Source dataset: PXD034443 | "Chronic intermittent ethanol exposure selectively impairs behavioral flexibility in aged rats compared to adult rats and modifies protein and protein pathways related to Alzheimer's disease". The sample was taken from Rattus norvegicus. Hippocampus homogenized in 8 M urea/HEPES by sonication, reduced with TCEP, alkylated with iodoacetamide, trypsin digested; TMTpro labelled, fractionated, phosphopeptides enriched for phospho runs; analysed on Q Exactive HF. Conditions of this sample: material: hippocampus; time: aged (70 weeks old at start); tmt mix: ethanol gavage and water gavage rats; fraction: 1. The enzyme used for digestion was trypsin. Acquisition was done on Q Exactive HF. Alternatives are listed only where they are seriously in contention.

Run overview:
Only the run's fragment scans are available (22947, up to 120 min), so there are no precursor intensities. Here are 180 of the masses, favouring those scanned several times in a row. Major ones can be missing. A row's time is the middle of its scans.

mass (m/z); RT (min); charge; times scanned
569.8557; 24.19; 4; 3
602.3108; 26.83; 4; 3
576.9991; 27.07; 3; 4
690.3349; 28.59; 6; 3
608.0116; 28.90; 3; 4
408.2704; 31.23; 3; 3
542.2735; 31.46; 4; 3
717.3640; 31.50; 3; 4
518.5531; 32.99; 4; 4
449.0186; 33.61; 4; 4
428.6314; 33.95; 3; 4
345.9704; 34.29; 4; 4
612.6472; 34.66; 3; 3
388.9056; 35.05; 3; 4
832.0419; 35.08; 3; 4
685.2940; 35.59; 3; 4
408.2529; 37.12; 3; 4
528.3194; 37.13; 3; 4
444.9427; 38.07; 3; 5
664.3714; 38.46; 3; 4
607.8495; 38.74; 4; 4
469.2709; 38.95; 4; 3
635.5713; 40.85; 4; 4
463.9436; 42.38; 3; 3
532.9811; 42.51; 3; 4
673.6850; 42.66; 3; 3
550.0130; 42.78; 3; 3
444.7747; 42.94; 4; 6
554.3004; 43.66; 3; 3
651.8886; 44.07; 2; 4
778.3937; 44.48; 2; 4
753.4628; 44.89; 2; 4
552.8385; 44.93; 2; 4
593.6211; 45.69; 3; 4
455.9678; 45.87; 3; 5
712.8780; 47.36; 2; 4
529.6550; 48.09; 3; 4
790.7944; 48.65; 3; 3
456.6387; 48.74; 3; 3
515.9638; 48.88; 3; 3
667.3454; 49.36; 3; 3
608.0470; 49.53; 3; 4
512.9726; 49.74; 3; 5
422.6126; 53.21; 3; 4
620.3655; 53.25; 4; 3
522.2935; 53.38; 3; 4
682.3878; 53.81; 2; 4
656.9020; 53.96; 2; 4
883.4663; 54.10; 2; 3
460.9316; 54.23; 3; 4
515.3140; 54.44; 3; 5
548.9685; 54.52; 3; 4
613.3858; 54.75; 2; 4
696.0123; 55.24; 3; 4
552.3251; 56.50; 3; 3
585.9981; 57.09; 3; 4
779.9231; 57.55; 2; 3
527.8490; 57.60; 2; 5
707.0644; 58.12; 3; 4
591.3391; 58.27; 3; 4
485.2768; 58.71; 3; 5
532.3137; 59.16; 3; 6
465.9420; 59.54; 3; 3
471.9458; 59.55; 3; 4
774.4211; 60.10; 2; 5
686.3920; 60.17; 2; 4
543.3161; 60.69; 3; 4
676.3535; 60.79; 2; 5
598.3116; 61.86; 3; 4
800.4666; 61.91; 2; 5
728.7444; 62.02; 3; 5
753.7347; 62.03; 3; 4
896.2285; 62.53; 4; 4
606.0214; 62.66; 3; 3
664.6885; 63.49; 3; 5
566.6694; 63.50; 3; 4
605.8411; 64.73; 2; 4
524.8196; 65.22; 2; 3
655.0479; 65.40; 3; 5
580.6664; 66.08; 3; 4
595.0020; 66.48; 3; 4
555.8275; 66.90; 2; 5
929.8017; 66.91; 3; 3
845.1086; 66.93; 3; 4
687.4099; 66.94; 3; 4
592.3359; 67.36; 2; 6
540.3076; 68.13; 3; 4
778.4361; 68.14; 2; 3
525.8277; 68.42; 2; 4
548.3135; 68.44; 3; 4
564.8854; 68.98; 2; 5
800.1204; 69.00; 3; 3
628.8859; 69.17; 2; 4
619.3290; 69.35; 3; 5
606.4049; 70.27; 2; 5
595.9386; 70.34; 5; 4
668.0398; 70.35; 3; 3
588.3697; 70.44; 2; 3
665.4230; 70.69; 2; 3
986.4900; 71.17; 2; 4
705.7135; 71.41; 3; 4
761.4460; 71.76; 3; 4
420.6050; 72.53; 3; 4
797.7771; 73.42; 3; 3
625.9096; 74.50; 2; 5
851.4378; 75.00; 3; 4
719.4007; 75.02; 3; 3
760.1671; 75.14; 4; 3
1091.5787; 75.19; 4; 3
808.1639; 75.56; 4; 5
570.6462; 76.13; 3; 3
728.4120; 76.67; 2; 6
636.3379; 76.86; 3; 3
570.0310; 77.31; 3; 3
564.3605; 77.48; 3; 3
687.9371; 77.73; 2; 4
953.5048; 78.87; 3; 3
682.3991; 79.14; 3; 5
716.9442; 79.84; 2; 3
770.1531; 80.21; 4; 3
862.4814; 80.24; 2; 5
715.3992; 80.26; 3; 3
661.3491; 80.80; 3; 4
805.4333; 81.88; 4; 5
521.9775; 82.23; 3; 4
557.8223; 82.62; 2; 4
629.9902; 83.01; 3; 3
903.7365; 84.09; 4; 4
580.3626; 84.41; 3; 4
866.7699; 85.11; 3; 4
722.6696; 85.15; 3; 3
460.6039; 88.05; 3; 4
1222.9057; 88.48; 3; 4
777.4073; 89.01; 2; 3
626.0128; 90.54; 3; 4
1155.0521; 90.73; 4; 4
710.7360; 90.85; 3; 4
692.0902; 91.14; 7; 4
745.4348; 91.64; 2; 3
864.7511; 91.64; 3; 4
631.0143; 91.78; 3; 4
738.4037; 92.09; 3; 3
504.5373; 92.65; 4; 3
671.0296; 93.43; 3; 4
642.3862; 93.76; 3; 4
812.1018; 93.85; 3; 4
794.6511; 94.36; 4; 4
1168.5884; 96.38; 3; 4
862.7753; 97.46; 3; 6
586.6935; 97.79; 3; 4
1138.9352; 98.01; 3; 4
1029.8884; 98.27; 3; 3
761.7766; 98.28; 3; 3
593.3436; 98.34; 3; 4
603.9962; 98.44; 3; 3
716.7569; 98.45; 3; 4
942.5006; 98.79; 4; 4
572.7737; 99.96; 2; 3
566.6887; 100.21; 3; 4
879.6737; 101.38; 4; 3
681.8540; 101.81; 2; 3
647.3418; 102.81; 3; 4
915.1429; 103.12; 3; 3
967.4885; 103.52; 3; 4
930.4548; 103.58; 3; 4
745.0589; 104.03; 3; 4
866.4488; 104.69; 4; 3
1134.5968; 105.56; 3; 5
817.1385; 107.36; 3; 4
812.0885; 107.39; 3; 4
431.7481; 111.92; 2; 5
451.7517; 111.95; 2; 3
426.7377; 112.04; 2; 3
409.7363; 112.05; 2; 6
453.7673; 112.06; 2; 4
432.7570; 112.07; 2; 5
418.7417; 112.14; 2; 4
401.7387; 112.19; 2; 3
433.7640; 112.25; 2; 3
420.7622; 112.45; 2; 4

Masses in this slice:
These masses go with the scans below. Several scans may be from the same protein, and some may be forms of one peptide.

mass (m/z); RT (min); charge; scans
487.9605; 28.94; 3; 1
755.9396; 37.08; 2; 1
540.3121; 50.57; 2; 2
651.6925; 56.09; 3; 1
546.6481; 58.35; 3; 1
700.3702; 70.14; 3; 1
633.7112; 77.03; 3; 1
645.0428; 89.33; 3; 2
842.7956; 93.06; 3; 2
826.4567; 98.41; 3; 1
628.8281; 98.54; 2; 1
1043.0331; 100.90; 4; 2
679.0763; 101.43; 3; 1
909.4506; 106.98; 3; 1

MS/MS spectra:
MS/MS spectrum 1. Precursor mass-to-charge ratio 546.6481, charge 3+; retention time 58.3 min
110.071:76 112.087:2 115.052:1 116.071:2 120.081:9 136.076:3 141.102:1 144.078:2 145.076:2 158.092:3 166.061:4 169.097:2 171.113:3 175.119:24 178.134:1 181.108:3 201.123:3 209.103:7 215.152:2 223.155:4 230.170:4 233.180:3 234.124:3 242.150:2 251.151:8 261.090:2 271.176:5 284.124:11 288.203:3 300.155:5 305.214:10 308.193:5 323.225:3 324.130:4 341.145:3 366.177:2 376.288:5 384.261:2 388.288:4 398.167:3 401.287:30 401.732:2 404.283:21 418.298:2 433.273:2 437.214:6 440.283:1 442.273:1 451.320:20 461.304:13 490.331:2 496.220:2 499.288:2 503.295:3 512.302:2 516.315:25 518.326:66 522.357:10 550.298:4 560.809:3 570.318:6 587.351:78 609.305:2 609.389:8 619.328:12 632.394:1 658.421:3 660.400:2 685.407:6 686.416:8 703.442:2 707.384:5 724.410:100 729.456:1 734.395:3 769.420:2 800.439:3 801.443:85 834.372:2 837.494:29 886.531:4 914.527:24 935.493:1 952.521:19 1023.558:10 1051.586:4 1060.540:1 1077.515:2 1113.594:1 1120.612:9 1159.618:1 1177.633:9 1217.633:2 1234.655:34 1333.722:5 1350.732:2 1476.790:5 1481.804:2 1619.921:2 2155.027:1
Assignment: [TMTpro]-VGGPADLHADLLR (prob. 0.99)
From: Succinate-semialdehyde dehydrogenase, mitochondrial (Aldh5a1, P51650)
Peak annotations: 175.119: y1; 288.203: y2; 401.287: y3; 516.315: y4; 587.351: y5; 724.410: y6; 837.494: y7; 952.521: y8; 1023.558: y9; 1120.612: y10; 560.809: y10(2+); 1177.633: y11; 1234.655: y12; 404.283: b1; 461.304: b2; 518.326: b3; 686.416: b5; 801.443: b6; 914.527: b7; 1051.586: b8; 619.328: b10(2+); 1350.732: b11; 158.092: y1-NH3; 271.176: y2-NH3; 384.261: y3-NH3; 499.288: y4-NH3; 707.384: y6-NH3; 935.493: y8-NH3; 1159.618: y11-H2O; 1217.633: y12-NH3; 376.288: a1; 490.331: a3; 658.421: a5; 886.531: a7; 141.102: PA-CO internal; 169.097: PA internal; 181.108: HA-CO internal; 209.103: HA internal; 223.155: LH-CO internal; 251.151: LH internal; 284.124: PAD internal; 300.155: ADL internal; 324.130: HAD internal; 341.145: GPAD internal; 366.177: DLH internal; 437.214: ADLH internal; 110.071: imm(H); 112.087: imm(R-NH3); 305.214: tag ion

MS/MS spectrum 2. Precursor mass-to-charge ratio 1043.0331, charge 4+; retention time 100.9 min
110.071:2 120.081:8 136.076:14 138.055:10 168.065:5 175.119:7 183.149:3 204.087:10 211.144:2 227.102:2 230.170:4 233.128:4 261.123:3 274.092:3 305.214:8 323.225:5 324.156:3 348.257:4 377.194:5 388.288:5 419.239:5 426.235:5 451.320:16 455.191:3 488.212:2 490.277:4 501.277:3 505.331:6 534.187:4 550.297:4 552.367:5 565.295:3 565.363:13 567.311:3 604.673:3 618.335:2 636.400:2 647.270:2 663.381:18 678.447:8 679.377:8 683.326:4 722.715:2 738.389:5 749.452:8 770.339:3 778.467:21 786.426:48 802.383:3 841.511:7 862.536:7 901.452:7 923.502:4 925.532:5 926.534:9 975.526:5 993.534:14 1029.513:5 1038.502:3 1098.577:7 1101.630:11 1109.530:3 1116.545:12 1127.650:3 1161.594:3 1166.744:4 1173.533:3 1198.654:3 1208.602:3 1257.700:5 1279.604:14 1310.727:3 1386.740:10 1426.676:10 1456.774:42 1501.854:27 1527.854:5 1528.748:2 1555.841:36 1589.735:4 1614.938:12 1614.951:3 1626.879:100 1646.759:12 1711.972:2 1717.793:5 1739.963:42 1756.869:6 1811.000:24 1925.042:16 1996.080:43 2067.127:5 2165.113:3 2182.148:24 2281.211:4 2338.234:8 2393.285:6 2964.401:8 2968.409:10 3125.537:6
Assignment: [TMTpro]-FDK[TMTpro]EEEAVAIANAADVGLAGYFYSQDPAQIW[Oxidation]R (prob. 0.90)
From: Succinate-semialdehyde dehydrogenase, mitochondrial (Aldh5a1, P51650)
Peak annotations: 175.119: y1; 377.194: y2; 490.277: y3; 618.335: y4; 786.426: y6; 901.452: y7; 1029.513: y8; 1116.545: y9; 1279.604: y10; 1426.676: y11; 1589.735: y12; 1646.759: y13; 1717.793: y14; 567.311: b2; 1257.700: b5; 1386.740: b6; 120.081: imm(F); 136.076: imm(Y); 305.214: tag ion

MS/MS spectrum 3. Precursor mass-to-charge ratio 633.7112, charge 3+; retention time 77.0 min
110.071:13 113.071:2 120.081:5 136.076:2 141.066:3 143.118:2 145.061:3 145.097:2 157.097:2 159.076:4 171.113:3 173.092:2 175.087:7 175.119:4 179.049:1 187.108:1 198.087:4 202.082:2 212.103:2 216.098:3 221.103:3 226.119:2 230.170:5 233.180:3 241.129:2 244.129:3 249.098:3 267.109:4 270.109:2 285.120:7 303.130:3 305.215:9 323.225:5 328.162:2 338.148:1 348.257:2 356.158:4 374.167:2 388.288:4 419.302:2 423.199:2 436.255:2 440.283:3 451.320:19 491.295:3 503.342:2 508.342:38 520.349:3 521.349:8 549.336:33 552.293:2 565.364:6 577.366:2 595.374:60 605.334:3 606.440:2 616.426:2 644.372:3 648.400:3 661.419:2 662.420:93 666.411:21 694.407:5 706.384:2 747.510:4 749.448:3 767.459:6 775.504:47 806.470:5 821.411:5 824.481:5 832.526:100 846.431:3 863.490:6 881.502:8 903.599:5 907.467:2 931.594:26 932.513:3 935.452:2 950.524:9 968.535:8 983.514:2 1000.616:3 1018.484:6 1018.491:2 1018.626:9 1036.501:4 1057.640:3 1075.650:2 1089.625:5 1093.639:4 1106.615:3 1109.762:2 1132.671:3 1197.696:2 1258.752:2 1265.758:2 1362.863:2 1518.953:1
Assignment: [TMTpro]-PFLIGVSGGTASGK[TMTpro] (prob. 0.99)
From: Uridine-cytidine kinase 2 (Uck2, Q9QYG8)
Peak annotations: 451.320: y1; 508.342: y2; 595.374: y3; 666.411: y4; 767.459: y5; 824.481: y6; 881.502: y7; 968.535: y8; 549.336: b2; 662.420: b3; 775.504: b4; 832.526: b5; 931.594: b6; 1018.626: b7; 1075.650: b8; 1132.671: b9; 577.366: y3-H2O; 648.400: y4-H2O; 806.470: y6-H2O; 863.490: y7-H2O; 950.524: y8-H2O; 1106.615: y10-H2O; 1000.616: b7-H2O; 1057.640: b8-H2O; 747.510: a4; 903.599: a6; 141.066: GT-H2O internal; 143.118: IG-CO internal; 145.061: SG internal; 145.097: TA-CO internal; 157.097: GV internal; 159.076: GT internal; 171.113: IG internal; 173.092: TA internal; 187.108: VS internal; 198.087: GGT-H2O internal; 202.082: SGG internal; 216.098: GGT internal; 226.119: GVS-H2O internal; 244.129: GVS internal; 303.130: SGGT internal; 120.081: imm(F); 305.215: tag ion

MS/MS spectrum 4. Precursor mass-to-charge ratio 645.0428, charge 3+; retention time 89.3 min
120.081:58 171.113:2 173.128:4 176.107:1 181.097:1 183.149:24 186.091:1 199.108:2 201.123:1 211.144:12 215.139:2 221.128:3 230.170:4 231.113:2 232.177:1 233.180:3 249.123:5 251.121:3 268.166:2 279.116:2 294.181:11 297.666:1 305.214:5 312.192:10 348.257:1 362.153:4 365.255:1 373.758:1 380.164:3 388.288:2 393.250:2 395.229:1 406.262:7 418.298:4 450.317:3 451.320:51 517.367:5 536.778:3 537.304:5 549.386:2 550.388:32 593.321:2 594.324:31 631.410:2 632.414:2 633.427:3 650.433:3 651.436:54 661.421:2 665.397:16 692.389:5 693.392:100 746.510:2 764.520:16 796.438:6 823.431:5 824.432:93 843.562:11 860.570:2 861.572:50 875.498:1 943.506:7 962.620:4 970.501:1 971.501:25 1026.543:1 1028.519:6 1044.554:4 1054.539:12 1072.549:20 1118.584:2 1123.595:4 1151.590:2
Assignment: [TMTpro]-TMGVMFTPLTVK[TMTpro] (prob. 0.99)
From: Eukaryotic translation initiation factor 3 subunit F (Eif3f, D4AC36)
Peak annotations: 451.320: y1; 550.388: y2; 651.436: y3; 764.520: y4; 861.572: y5; 962.620: y6; 406.262: b1; 537.304: b2; 594.324: b3; 693.392: b4; 824.432: b5; 971.501: b6; 1072.549: b7; 633.427: y3-H2O; 746.510: y4-H2O; 373.758: y4-H2O(2+); 843.562: y5-H2O; 1054.539: b7-H2O; 1151.590: b8-H2O; 665.397: a4; 796.438: a5; 943.506: a6; 1044.554: a7; 171.113: TP-CO internal; 173.128: TV-CO internal; 181.097: TP-H2O internal; 183.149: PL-CO internal; 199.108: TP internal; 201.123: TV internal; 211.144: PL internal; 215.139: LT internal; 221.128: FT-CO internal; 231.113: FT-H2O internal; 249.123: FT internal; 251.121: MF-CO internal; 279.116: MF internal; 294.181: TPL-H2O internal; 312.192: TPL internal; 362.153: MFT-H2O internal; 380.164: MFT internal; 120.081: imm(F); 305.214: tag ion

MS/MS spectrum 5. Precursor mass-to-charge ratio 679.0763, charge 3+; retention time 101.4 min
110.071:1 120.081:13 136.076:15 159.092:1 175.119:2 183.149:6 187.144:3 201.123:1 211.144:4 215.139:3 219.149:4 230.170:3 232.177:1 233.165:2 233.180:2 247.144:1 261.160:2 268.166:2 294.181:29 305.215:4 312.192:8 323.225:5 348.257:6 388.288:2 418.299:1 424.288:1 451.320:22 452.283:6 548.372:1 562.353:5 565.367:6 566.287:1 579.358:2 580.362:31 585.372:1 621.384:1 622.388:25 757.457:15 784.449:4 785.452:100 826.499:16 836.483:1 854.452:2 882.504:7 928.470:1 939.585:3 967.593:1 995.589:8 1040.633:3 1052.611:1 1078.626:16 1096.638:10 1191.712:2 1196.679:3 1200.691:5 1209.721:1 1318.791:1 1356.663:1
Assignment: [TMTpro]-FIGYPITLFVEK[TMTpro] (prob. 0.99)
From: Heat shock protein HSP 90-alpha (Hsp90aa1, P82995)
Peak annotations: 451.320: y1; 580.362: y2; 826.499: y4; 939.585: y5; 1040.633: y6; 452.283: b1; 565.367: b2; 622.388: b3; 785.452: b4; 882.504: b5; 995.589: b6; 1096.638: b7; 1209.721: b8; 562.353: y2-H2O; 1078.626: b7-H2O; 1191.712: b8-H2O; 424.288: a1; 757.457: a4; 967.593: a6; 183.149: PI-CO internal; 187.144: IT-CO internal; 211.144: PI internal; 215.139: IT internal; 219.149: FV-CO internal; 233.165: LF-CO internal; 247.144: FV internal; 261.160: LF internal; 294.181: PIT-H2O internal; 312.192: PIT internal; 120.081: imm(F); 136.076: imm(Y); 305.215: tag ion

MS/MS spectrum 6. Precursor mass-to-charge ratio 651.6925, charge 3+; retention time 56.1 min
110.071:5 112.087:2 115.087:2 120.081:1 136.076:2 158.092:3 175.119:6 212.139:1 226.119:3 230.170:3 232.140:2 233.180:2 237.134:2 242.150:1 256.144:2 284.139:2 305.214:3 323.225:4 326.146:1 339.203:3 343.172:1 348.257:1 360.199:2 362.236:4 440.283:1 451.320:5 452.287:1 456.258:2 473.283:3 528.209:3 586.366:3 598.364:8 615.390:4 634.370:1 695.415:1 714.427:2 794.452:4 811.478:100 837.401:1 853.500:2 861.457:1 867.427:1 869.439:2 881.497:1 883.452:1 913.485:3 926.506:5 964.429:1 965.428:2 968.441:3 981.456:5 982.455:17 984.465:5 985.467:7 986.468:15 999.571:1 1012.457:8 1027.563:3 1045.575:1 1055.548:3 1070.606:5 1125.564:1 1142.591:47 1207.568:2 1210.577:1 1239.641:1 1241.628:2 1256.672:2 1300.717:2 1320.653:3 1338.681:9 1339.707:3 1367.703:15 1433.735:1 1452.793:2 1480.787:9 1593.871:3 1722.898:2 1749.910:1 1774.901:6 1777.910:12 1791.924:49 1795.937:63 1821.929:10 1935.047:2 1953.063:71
Assignment: [TMTpro]-GPRPWEDPQLLQGR (prob. 0.99)
From: Cytochrome c oxidase assembly protein COX16 homolog, mitochondrial (Cox16, A6JDM6)
Peak annotations: 175.119: y1; 232.140: y2; 360.199: y3; 473.283: y4; 586.366: y5; 714.427: y6; 811.478: y7; 926.506: y8; 1055.548: y9; 1241.628: y10; 1338.681: y11; 362.236: b1; 615.390: b3; 1027.563: b6; 1142.591: b7; 1239.641: b8; 1367.703: b9; 1480.787: b10; 1593.871: b11; 158.092: y1-NH3; 343.172: y3-NH3; 456.258: y4-NH3; 794.452: y7-NH3; 598.364: b3-NH3; 695.415: b4-NH3; 881.497: b5-NH3; 1125.564: b7-NH3; 999.571: a6; 1339.707: a9; 1452.793: a10; 1953.063: precursor; 226.119: PQ internal; 242.150: QL internal; 256.144: PW-CO internal; 284.139: PW internal; 339.203: PQL internal; 452.287: PQLL internal; 528.209: PWED internal; 112.087: imm(R-NH3); 305.214: tag ion

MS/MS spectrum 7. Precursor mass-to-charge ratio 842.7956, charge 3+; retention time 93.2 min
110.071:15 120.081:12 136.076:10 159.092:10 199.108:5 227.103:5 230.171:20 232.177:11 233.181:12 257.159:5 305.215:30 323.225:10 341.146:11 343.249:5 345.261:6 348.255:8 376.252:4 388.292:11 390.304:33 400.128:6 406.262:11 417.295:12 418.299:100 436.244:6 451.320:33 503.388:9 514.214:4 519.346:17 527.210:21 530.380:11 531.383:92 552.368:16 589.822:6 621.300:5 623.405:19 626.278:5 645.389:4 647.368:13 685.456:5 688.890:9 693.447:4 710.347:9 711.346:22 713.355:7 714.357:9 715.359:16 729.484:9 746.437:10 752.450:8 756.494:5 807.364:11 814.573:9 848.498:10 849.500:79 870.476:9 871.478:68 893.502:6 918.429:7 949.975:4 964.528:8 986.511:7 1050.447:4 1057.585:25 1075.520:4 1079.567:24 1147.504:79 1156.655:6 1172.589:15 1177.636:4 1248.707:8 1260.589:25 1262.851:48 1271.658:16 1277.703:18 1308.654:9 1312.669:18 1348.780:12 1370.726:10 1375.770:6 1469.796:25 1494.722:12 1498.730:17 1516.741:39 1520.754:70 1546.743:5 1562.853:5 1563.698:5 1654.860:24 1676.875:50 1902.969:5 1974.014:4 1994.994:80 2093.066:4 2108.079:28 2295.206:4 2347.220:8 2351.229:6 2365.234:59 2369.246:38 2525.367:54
Assignment: unidentified

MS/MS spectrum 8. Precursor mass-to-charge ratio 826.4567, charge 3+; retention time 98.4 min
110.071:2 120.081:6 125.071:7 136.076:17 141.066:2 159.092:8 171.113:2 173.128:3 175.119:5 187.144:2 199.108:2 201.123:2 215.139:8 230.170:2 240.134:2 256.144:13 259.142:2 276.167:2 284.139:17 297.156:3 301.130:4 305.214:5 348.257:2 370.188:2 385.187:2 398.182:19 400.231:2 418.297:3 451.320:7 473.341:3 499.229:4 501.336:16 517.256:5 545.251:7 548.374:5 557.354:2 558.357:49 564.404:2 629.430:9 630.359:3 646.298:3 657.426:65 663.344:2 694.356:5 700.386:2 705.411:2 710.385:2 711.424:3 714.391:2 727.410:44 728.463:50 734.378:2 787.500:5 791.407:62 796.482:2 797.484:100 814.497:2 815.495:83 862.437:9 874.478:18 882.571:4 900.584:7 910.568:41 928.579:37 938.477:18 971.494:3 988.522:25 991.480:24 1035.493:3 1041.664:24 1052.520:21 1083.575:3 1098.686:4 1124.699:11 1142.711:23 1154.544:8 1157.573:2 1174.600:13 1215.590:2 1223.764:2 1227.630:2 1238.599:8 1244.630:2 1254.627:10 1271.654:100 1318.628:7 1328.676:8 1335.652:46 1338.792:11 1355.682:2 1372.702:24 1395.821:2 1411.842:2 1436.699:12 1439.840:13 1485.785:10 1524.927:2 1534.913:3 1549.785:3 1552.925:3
Assignment: [TMTpro]-PVGVASIITPWNFPSAM[Oxidation]ITR (prob. 0.99)
From: Succinate-semialdehyde dehydrogenase, mitochondrial (Aldh5a1, P51650)
Peak annotations: 175.119: y1; 276.167: y2; 694.356: y6; 791.407: y7; 938.477: y8; 1052.520: y9; 1238.599: y10; 1335.652: y11; 1436.699: y12; 1549.785: y13; 501.336: b2; 558.357: b3; 657.426: b4; 728.463: b5; 815.495: b6; 928.579: b7; 1041.664: b8; 1142.711: b9; 259.142: y2-NH3; 630.359: y6-CH4SO; 727.410: y7-CH4SO; 874.478: y8-CH4SO; 988.522: y9-CH4SO; 1035.493: y9-NH3; 1174.600: y10-CH4SO; 1271.654: y11-CH4SO; 1318.628: y11-NH3; 1372.702: y12-CH4SO; 1485.785: y13-CH4SO; 797.484: b6-H2O; 910.568: b7-H2O; 1124.699: b9-H2O; 473.341: a2; 629.430: a4; 787.500: a6; 900.584: a7; 171.113: VA internal; 173.128: SI-CO internal; 187.144: IT-CO internal; 199.108: TP internal; 201.123: SI internal; 215.139: IT internal; 256.144: PW-CO internal; 284.139: PW internal; 301.130: WN internal; 385.187: TPW internal; 398.182: PWN internal; 499.229: TPWN internal; 545.251: PWNF internal; 120.081: imm(F); 159.092: imm(W); 305.214: tag ion

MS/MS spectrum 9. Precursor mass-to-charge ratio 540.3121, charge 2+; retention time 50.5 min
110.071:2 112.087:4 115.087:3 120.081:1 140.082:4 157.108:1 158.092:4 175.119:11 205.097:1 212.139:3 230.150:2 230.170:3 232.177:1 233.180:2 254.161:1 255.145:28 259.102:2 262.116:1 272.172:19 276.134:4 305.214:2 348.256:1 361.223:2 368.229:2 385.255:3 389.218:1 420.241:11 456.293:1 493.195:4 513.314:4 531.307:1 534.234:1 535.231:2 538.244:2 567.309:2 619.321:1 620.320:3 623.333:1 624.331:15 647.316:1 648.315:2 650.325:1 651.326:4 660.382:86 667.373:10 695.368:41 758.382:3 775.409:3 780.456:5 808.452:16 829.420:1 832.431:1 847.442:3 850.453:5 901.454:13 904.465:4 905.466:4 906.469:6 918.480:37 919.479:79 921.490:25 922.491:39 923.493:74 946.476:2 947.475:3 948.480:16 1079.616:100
Assignment: [TMTpro]-DFGAIPR (prob. 0.99)
From: Dihydropyrimidinase-related protein 5 (Dpysl5, Q9JHU0)
Peak annotations: 175.119: y1; 272.172: y2; 385.255: y3; 456.293: y4; 513.314: y5; 660.382: y6; 420.241: b1; 567.309: b2; 624.331: b3; 695.368: b4; 808.452: b5; 157.108: y1-H2O; 158.092: y1-NH3; 254.161: y2-H2O; 255.145: y2-NH3; 368.229: y3-NH3; 667.373: a4; 780.456: a5; 531.307: precursor-H2O(2+); 1079.616: precursor; 276.134: FGA internal; 389.218: FGAI internal; 112.087: imm(R-NH3); 120.081: imm(F); 305.214: tag ion

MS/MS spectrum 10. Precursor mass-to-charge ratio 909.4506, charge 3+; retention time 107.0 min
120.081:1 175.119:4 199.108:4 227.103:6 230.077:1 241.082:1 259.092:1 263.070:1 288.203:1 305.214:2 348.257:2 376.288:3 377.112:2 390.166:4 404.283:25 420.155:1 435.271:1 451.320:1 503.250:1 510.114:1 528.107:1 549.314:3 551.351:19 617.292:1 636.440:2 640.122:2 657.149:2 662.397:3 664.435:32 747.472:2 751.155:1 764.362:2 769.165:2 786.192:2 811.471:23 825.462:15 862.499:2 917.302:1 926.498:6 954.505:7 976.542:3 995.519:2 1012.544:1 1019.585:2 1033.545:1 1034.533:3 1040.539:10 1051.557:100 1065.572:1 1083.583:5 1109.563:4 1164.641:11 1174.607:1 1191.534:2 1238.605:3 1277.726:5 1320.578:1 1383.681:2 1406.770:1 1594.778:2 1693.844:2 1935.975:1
Assignment: [TMTpro]-VFIM[Oxidation]DNC[Trioxidation]EELIPEYLNFIR (prob. 0.90)
From: Heat shock protein HSP 90-alpha (Hsp90aa1, P82995)
Peak annotations: 175.119: y1; 288.203: y2; 435.271: y3; 549.314: y4; 662.397: y5; 825.462: y6; 954.505: y7; 1051.557: y8; 1164.641: y9; 1277.726: y10; 1406.770: y11; 404.283: b1; 551.351: b2; 664.435: b3; 811.471: b4; 926.498: b5; 1040.539: b6; 1191.534: b7; 1320.578: b8; 1033.545: y8-H2O; 1034.533: y8-NH3; 747.472: b4-CH4SO; 862.499: b5-CH4SO; 976.542: b6-CH4SO; 376.288: a1; 636.440: a3; 1012.544: a6; 199.108: PE-CO internal; 227.103: PE internal; 230.077: DN internal; 241.082: EE-H2O internal; 259.092: EE internal; 263.070: M[Oxidation]D internal; 377.112: M[Oxidation]DN internal; 390.166: PEY internal; 503.250: IPEY internal; 510.114: DNC[Trioxidation]E internal; 528.107: M[Oxidation]DNC[Trioxidation] internal; 617.292: PEYLN internal; 764.362: PEYLNF internal; 120.081: imm(F); 305.214: tag ion

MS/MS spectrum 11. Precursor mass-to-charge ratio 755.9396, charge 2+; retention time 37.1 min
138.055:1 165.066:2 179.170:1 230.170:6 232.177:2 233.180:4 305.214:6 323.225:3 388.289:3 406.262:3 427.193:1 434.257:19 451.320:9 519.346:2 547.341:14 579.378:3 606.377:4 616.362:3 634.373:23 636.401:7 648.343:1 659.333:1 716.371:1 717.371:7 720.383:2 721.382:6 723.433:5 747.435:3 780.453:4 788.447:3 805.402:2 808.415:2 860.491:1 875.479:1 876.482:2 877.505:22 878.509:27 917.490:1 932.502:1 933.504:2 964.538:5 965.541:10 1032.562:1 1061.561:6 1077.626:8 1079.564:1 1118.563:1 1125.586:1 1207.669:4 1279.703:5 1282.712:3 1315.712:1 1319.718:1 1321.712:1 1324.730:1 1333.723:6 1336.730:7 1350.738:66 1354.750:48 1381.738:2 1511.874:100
Assignment: [TMTpro]-ELSPGSGQK[TMTpro] (prob. 0.99)
From: Rho GTPase-activating protein 44 (Arhgap44, F1LQX4)
Peak annotations: 451.320: y1; 579.378: y2; 636.401: y3; 723.433: y4; 780.453: y5; 877.505: y6; 964.538: y7; 1077.626: y8; 434.257: b1; 547.341: b2; 634.373: b3; 788.447: b5; 875.479: b6; 932.502: b7; 616.362: b3-H2O; 406.262: a1; 519.346: a2; 606.377: a3; 427.193: PGSGQ internal; 305.214: tag ion

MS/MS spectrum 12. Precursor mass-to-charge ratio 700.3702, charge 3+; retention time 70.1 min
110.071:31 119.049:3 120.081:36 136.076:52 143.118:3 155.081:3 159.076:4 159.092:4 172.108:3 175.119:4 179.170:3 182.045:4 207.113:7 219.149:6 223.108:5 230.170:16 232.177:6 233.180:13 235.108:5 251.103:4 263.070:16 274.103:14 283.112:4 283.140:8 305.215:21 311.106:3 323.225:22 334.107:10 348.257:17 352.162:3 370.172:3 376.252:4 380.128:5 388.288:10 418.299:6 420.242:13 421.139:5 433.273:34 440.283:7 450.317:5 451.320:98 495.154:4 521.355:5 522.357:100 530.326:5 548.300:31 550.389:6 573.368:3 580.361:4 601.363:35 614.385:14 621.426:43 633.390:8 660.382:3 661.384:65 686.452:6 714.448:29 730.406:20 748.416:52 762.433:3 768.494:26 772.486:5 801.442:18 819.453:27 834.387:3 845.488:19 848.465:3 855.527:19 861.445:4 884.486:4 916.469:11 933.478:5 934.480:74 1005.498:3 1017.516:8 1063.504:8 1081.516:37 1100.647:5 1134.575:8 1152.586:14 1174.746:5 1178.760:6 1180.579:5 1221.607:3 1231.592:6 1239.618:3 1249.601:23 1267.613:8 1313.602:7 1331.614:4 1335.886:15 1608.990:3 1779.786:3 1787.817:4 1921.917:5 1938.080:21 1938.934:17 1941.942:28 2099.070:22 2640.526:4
Assignment: [TMTpro]-DQLSADM[Oxidation]YSFVAK[TMTpro] (prob. 0.99)
From: Rho GTPase-activating protein 44 (Arhgap44, F1LQX4)
Peak annotations: 451.320: y1; 522.357: y2; 621.426: y3; 768.494: y4; 855.527: y5; 420.242: b1; 548.300: b2; 661.384: b3; 748.416: b4; 819.453: b5; 934.480: b6; 1081.516: b7; 1331.614: b9; 730.406: b4-H2O; 801.442: b5-H2O; 916.469: b6-H2O; 1017.516: b7-CH4SO; 1063.504: b7-H2O; 1180.579: b8-CH4SO; 1267.613: b9-CH4SO; 1313.602: b9-H2O; 633.390: a3; 159.076: SA internal; 207.113: SF-CO internal; 223.108: YS-CO internal; 235.108: SF internal; 251.103: YS internal; 263.070: DM[Oxidation] internal; 274.103: SAD internal; 283.112: M[Oxidation]Y-CO internal; 311.106: M[Oxidation]Y internal; 334.107: ADM[Oxidation] internal; 421.139: SADM[Oxidation] internal; 120.081: imm(F); 136.076: imm(Y); 305.215: tag ion
Further peaks fit a co-eluting peptide: [TMTpro]-QPAIMPGQSYGLEDGSC[Carbamidomethyl]SYK[TMTpro], 4+, precursor 699.85. Ions: 530.326: b2; 601.363: b3; 614.385: y2; 714.448: b4; 845.488: b5; 861.445: y4; 1005.498: y6

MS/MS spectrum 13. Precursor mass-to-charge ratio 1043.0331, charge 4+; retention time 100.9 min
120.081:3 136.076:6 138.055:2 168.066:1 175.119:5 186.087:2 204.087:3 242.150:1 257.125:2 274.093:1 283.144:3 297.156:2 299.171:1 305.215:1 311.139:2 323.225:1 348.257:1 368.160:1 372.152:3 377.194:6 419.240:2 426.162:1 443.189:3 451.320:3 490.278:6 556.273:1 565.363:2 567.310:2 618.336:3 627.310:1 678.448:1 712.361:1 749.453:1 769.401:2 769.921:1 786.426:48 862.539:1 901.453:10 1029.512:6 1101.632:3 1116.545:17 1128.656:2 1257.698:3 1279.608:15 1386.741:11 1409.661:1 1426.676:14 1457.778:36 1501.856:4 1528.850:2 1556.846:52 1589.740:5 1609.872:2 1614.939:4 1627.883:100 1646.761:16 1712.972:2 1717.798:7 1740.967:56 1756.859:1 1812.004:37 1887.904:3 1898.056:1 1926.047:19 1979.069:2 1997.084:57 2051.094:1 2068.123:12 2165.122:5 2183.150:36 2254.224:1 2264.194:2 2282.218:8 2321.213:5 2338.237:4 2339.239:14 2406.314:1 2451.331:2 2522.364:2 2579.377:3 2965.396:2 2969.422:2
Same precursor as scan 2 and at about the same time. Recurring here: that scan's y7, y8, y9, y10, y11, y12, y13 and y14.
Assignment: [TMTpro]-FDK[TMTpro]EEEAVAIANAADVGLAGYFYSQDPAQIW[Oxidation]R (prob. 0.90)
From: Succinate-semialdehyde dehydrogenase, mitochondrial (Aldh5a1, P51650)
Peak annotations: 175.119: y1; 377.194: y2; 490.278: y3; 618.336: y4; 786.426: y6; 901.453: y7; 1029.512: y8; 1116.545: y9; 1279.608: y10; 1426.676: y11; 1589.740: y12; 1646.761: y13; 1717.798: y14; 1887.904: y16; 567.310: b2; 1128.656: b4; 1257.698: b5; 1386.741: b6; 1457.778: b7; 1556.846: b8; 1627.883: b9; 1740.967: b10; 1812.004: b11; 1926.047: b12; 1997.084: b13; 2068.123: b14; 2183.150: b15; 2282.218: b16; 2339.239: b17; 769.401: y6-NH3; 1409.661: y11-NH3; 769.921: b8-H2O(2+); 1609.872: b9-H2O; 1979.069: b13-H2O; 2051.094: b14-NH3; 2165.122: b15-H2O; 2264.194: b16-H2O; 2321.213: b17-H2O; 1528.850: a8; 1712.972: a10; 1898.056: a12; 2254.224: a16; 186.087: AN internal; 242.150: QI internal; 257.125: ANA internal; 283.144: YF-CO internal; 297.156: PAQ internal; 299.171: IAN internal; 311.139: YF internal; 368.160: GYF internal; 372.152: NAAD internal; 120.081: imm(F); 136.076: imm(Y); 305.215: tag ion

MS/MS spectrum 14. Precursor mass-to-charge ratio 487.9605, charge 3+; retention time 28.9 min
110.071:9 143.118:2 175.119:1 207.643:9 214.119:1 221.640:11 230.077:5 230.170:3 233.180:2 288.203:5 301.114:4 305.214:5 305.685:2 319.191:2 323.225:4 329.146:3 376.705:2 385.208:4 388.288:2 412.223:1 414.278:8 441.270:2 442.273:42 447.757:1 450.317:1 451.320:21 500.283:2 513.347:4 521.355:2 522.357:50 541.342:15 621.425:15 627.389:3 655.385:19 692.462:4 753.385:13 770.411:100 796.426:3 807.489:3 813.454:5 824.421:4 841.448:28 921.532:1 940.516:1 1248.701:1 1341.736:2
Assignment: [TMTpro]-HVNDAVAK[TMTpro] (prob. 0.99)
From: Succinate-semialdehyde dehydrogenase, mitochondrial (Aldh5a1, P51650)
Peak annotations: 451.320: y1; 522.357: y2; 621.425: y3; 692.462: y4; 807.489: y5; 921.532: y6; 442.273: b1; 221.640: b1(2+); 541.342: b2; 655.385: b3; 770.411: b4; 841.448: b5; 940.516: b6; 319.191: b3-H2O(2+); 753.385: b4-NH3; 376.705: b4-H2O(2+); 824.421: b5-NH3; 412.223: b5-H2O(2+); 414.278: a1; 513.347: a2; 627.389: a3; 813.454: a5; 214.119: VN internal; 230.077: ND internal; 301.114: NDA internal; 329.146: VND internal; 110.071: imm(H); 305.214: tag ion

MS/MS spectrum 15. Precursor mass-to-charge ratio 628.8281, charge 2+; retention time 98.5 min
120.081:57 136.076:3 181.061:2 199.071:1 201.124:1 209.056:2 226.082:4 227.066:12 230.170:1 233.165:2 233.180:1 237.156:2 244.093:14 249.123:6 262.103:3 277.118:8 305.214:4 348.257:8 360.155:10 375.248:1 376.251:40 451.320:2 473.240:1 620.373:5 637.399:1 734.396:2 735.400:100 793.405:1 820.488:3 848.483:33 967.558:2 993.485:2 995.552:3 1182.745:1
Assignment: [TMTpro]-APFDLFEN (prob. 0.95)
From: Heat shock protein HSP 90-alpha (Hsp90aa1, P82995) (or a close relative)
Peak annotations: 262.103: y2; 376.251: b1; 620.373: b3; 735.400: b4; 848.483: b5; 995.552: b6; 244.093: y2-H2O; 348.257: a1; 820.488: a5; 967.558: a6; 249.123: FE-CO internal; 277.118: FE internal; 360.155: PFD internal; 473.240: PFDL internal; 120.081: imm(F); 305.214: tag ion

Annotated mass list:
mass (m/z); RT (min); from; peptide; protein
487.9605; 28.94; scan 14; [TMTpro]-HVNDAVAK[TMTpro]; Aldh5a1
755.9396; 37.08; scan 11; [TMTpro]-ELSPGSGQK[TMTpro]; Arhgap44
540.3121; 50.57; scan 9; [TMTpro]-DFGAIPR; Dpysl5
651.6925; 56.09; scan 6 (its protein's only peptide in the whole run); [TMTpro]-GPRPWEDPQLLQGR; Cox16 (rests on one peptide)
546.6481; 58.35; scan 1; [TMTpro]-VGGPADLHADLLR; Aldh5a1
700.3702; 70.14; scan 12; [TMTpro]-DQLSADM[Oxidation]YSFVAK[TMTpro]; Arhgap44
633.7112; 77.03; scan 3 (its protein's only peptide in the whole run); [TMTpro]-PFLIGVSGGTASGK[TMTpro]; Uck2 (rests on one peptide)
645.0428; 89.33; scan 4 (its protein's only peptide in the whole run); [TMTpro]-TMGVMFTPLTVK[TMTpro]; Eif3f (rests on one peptide)
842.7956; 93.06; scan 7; unknown; -
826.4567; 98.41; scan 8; [TMTpro]-PVGVASIITPWNFPSAM[Oxidation]ITR; Aldh5a1
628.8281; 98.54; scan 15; [TMTpro]-APFDLFEN; Hsp90aa1 (or a close relative)
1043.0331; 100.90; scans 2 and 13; [TMTpro]-FDK[TMTpro]EEEAVAIANAADVGLAGYFYSQDPAQIW[Oxidation]R; Aldh5a1
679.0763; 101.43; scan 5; [TMTpro]-FIGYPITLFVEK[TMTpro]; Hsp90aa1
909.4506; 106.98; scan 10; [TMTpro]-VFIM[Oxidation]DNC[Trioxidation]EELIPEYLNFIR; Hsp90aa1

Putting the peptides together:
- Scans 1, 2, 8, 13 and 14: 4 peptides of Succinate-semialdehyde dehydrogenase, mitochondrial (Aldh5a1, P51650). These scans cover residues 36-48, 182-201, 383-390 and 437-468 of its 523 residues.
- Scans 5, 10 and 15: 3 peptides of Heat shock protein HSP 90-alpha (Hsp90aa1, P82995). These scans cover residues 213-224, 348-355 and 369-387 of its 733 residues. 1 of the peptides could also come from a close relative.
- Scans 11 and 12: 2 peptides of Rho GTPase-activating protein 44 (Arhgap44, F1LQX4). These scans cover residues 195-207 and 596-604 of its 814 residues.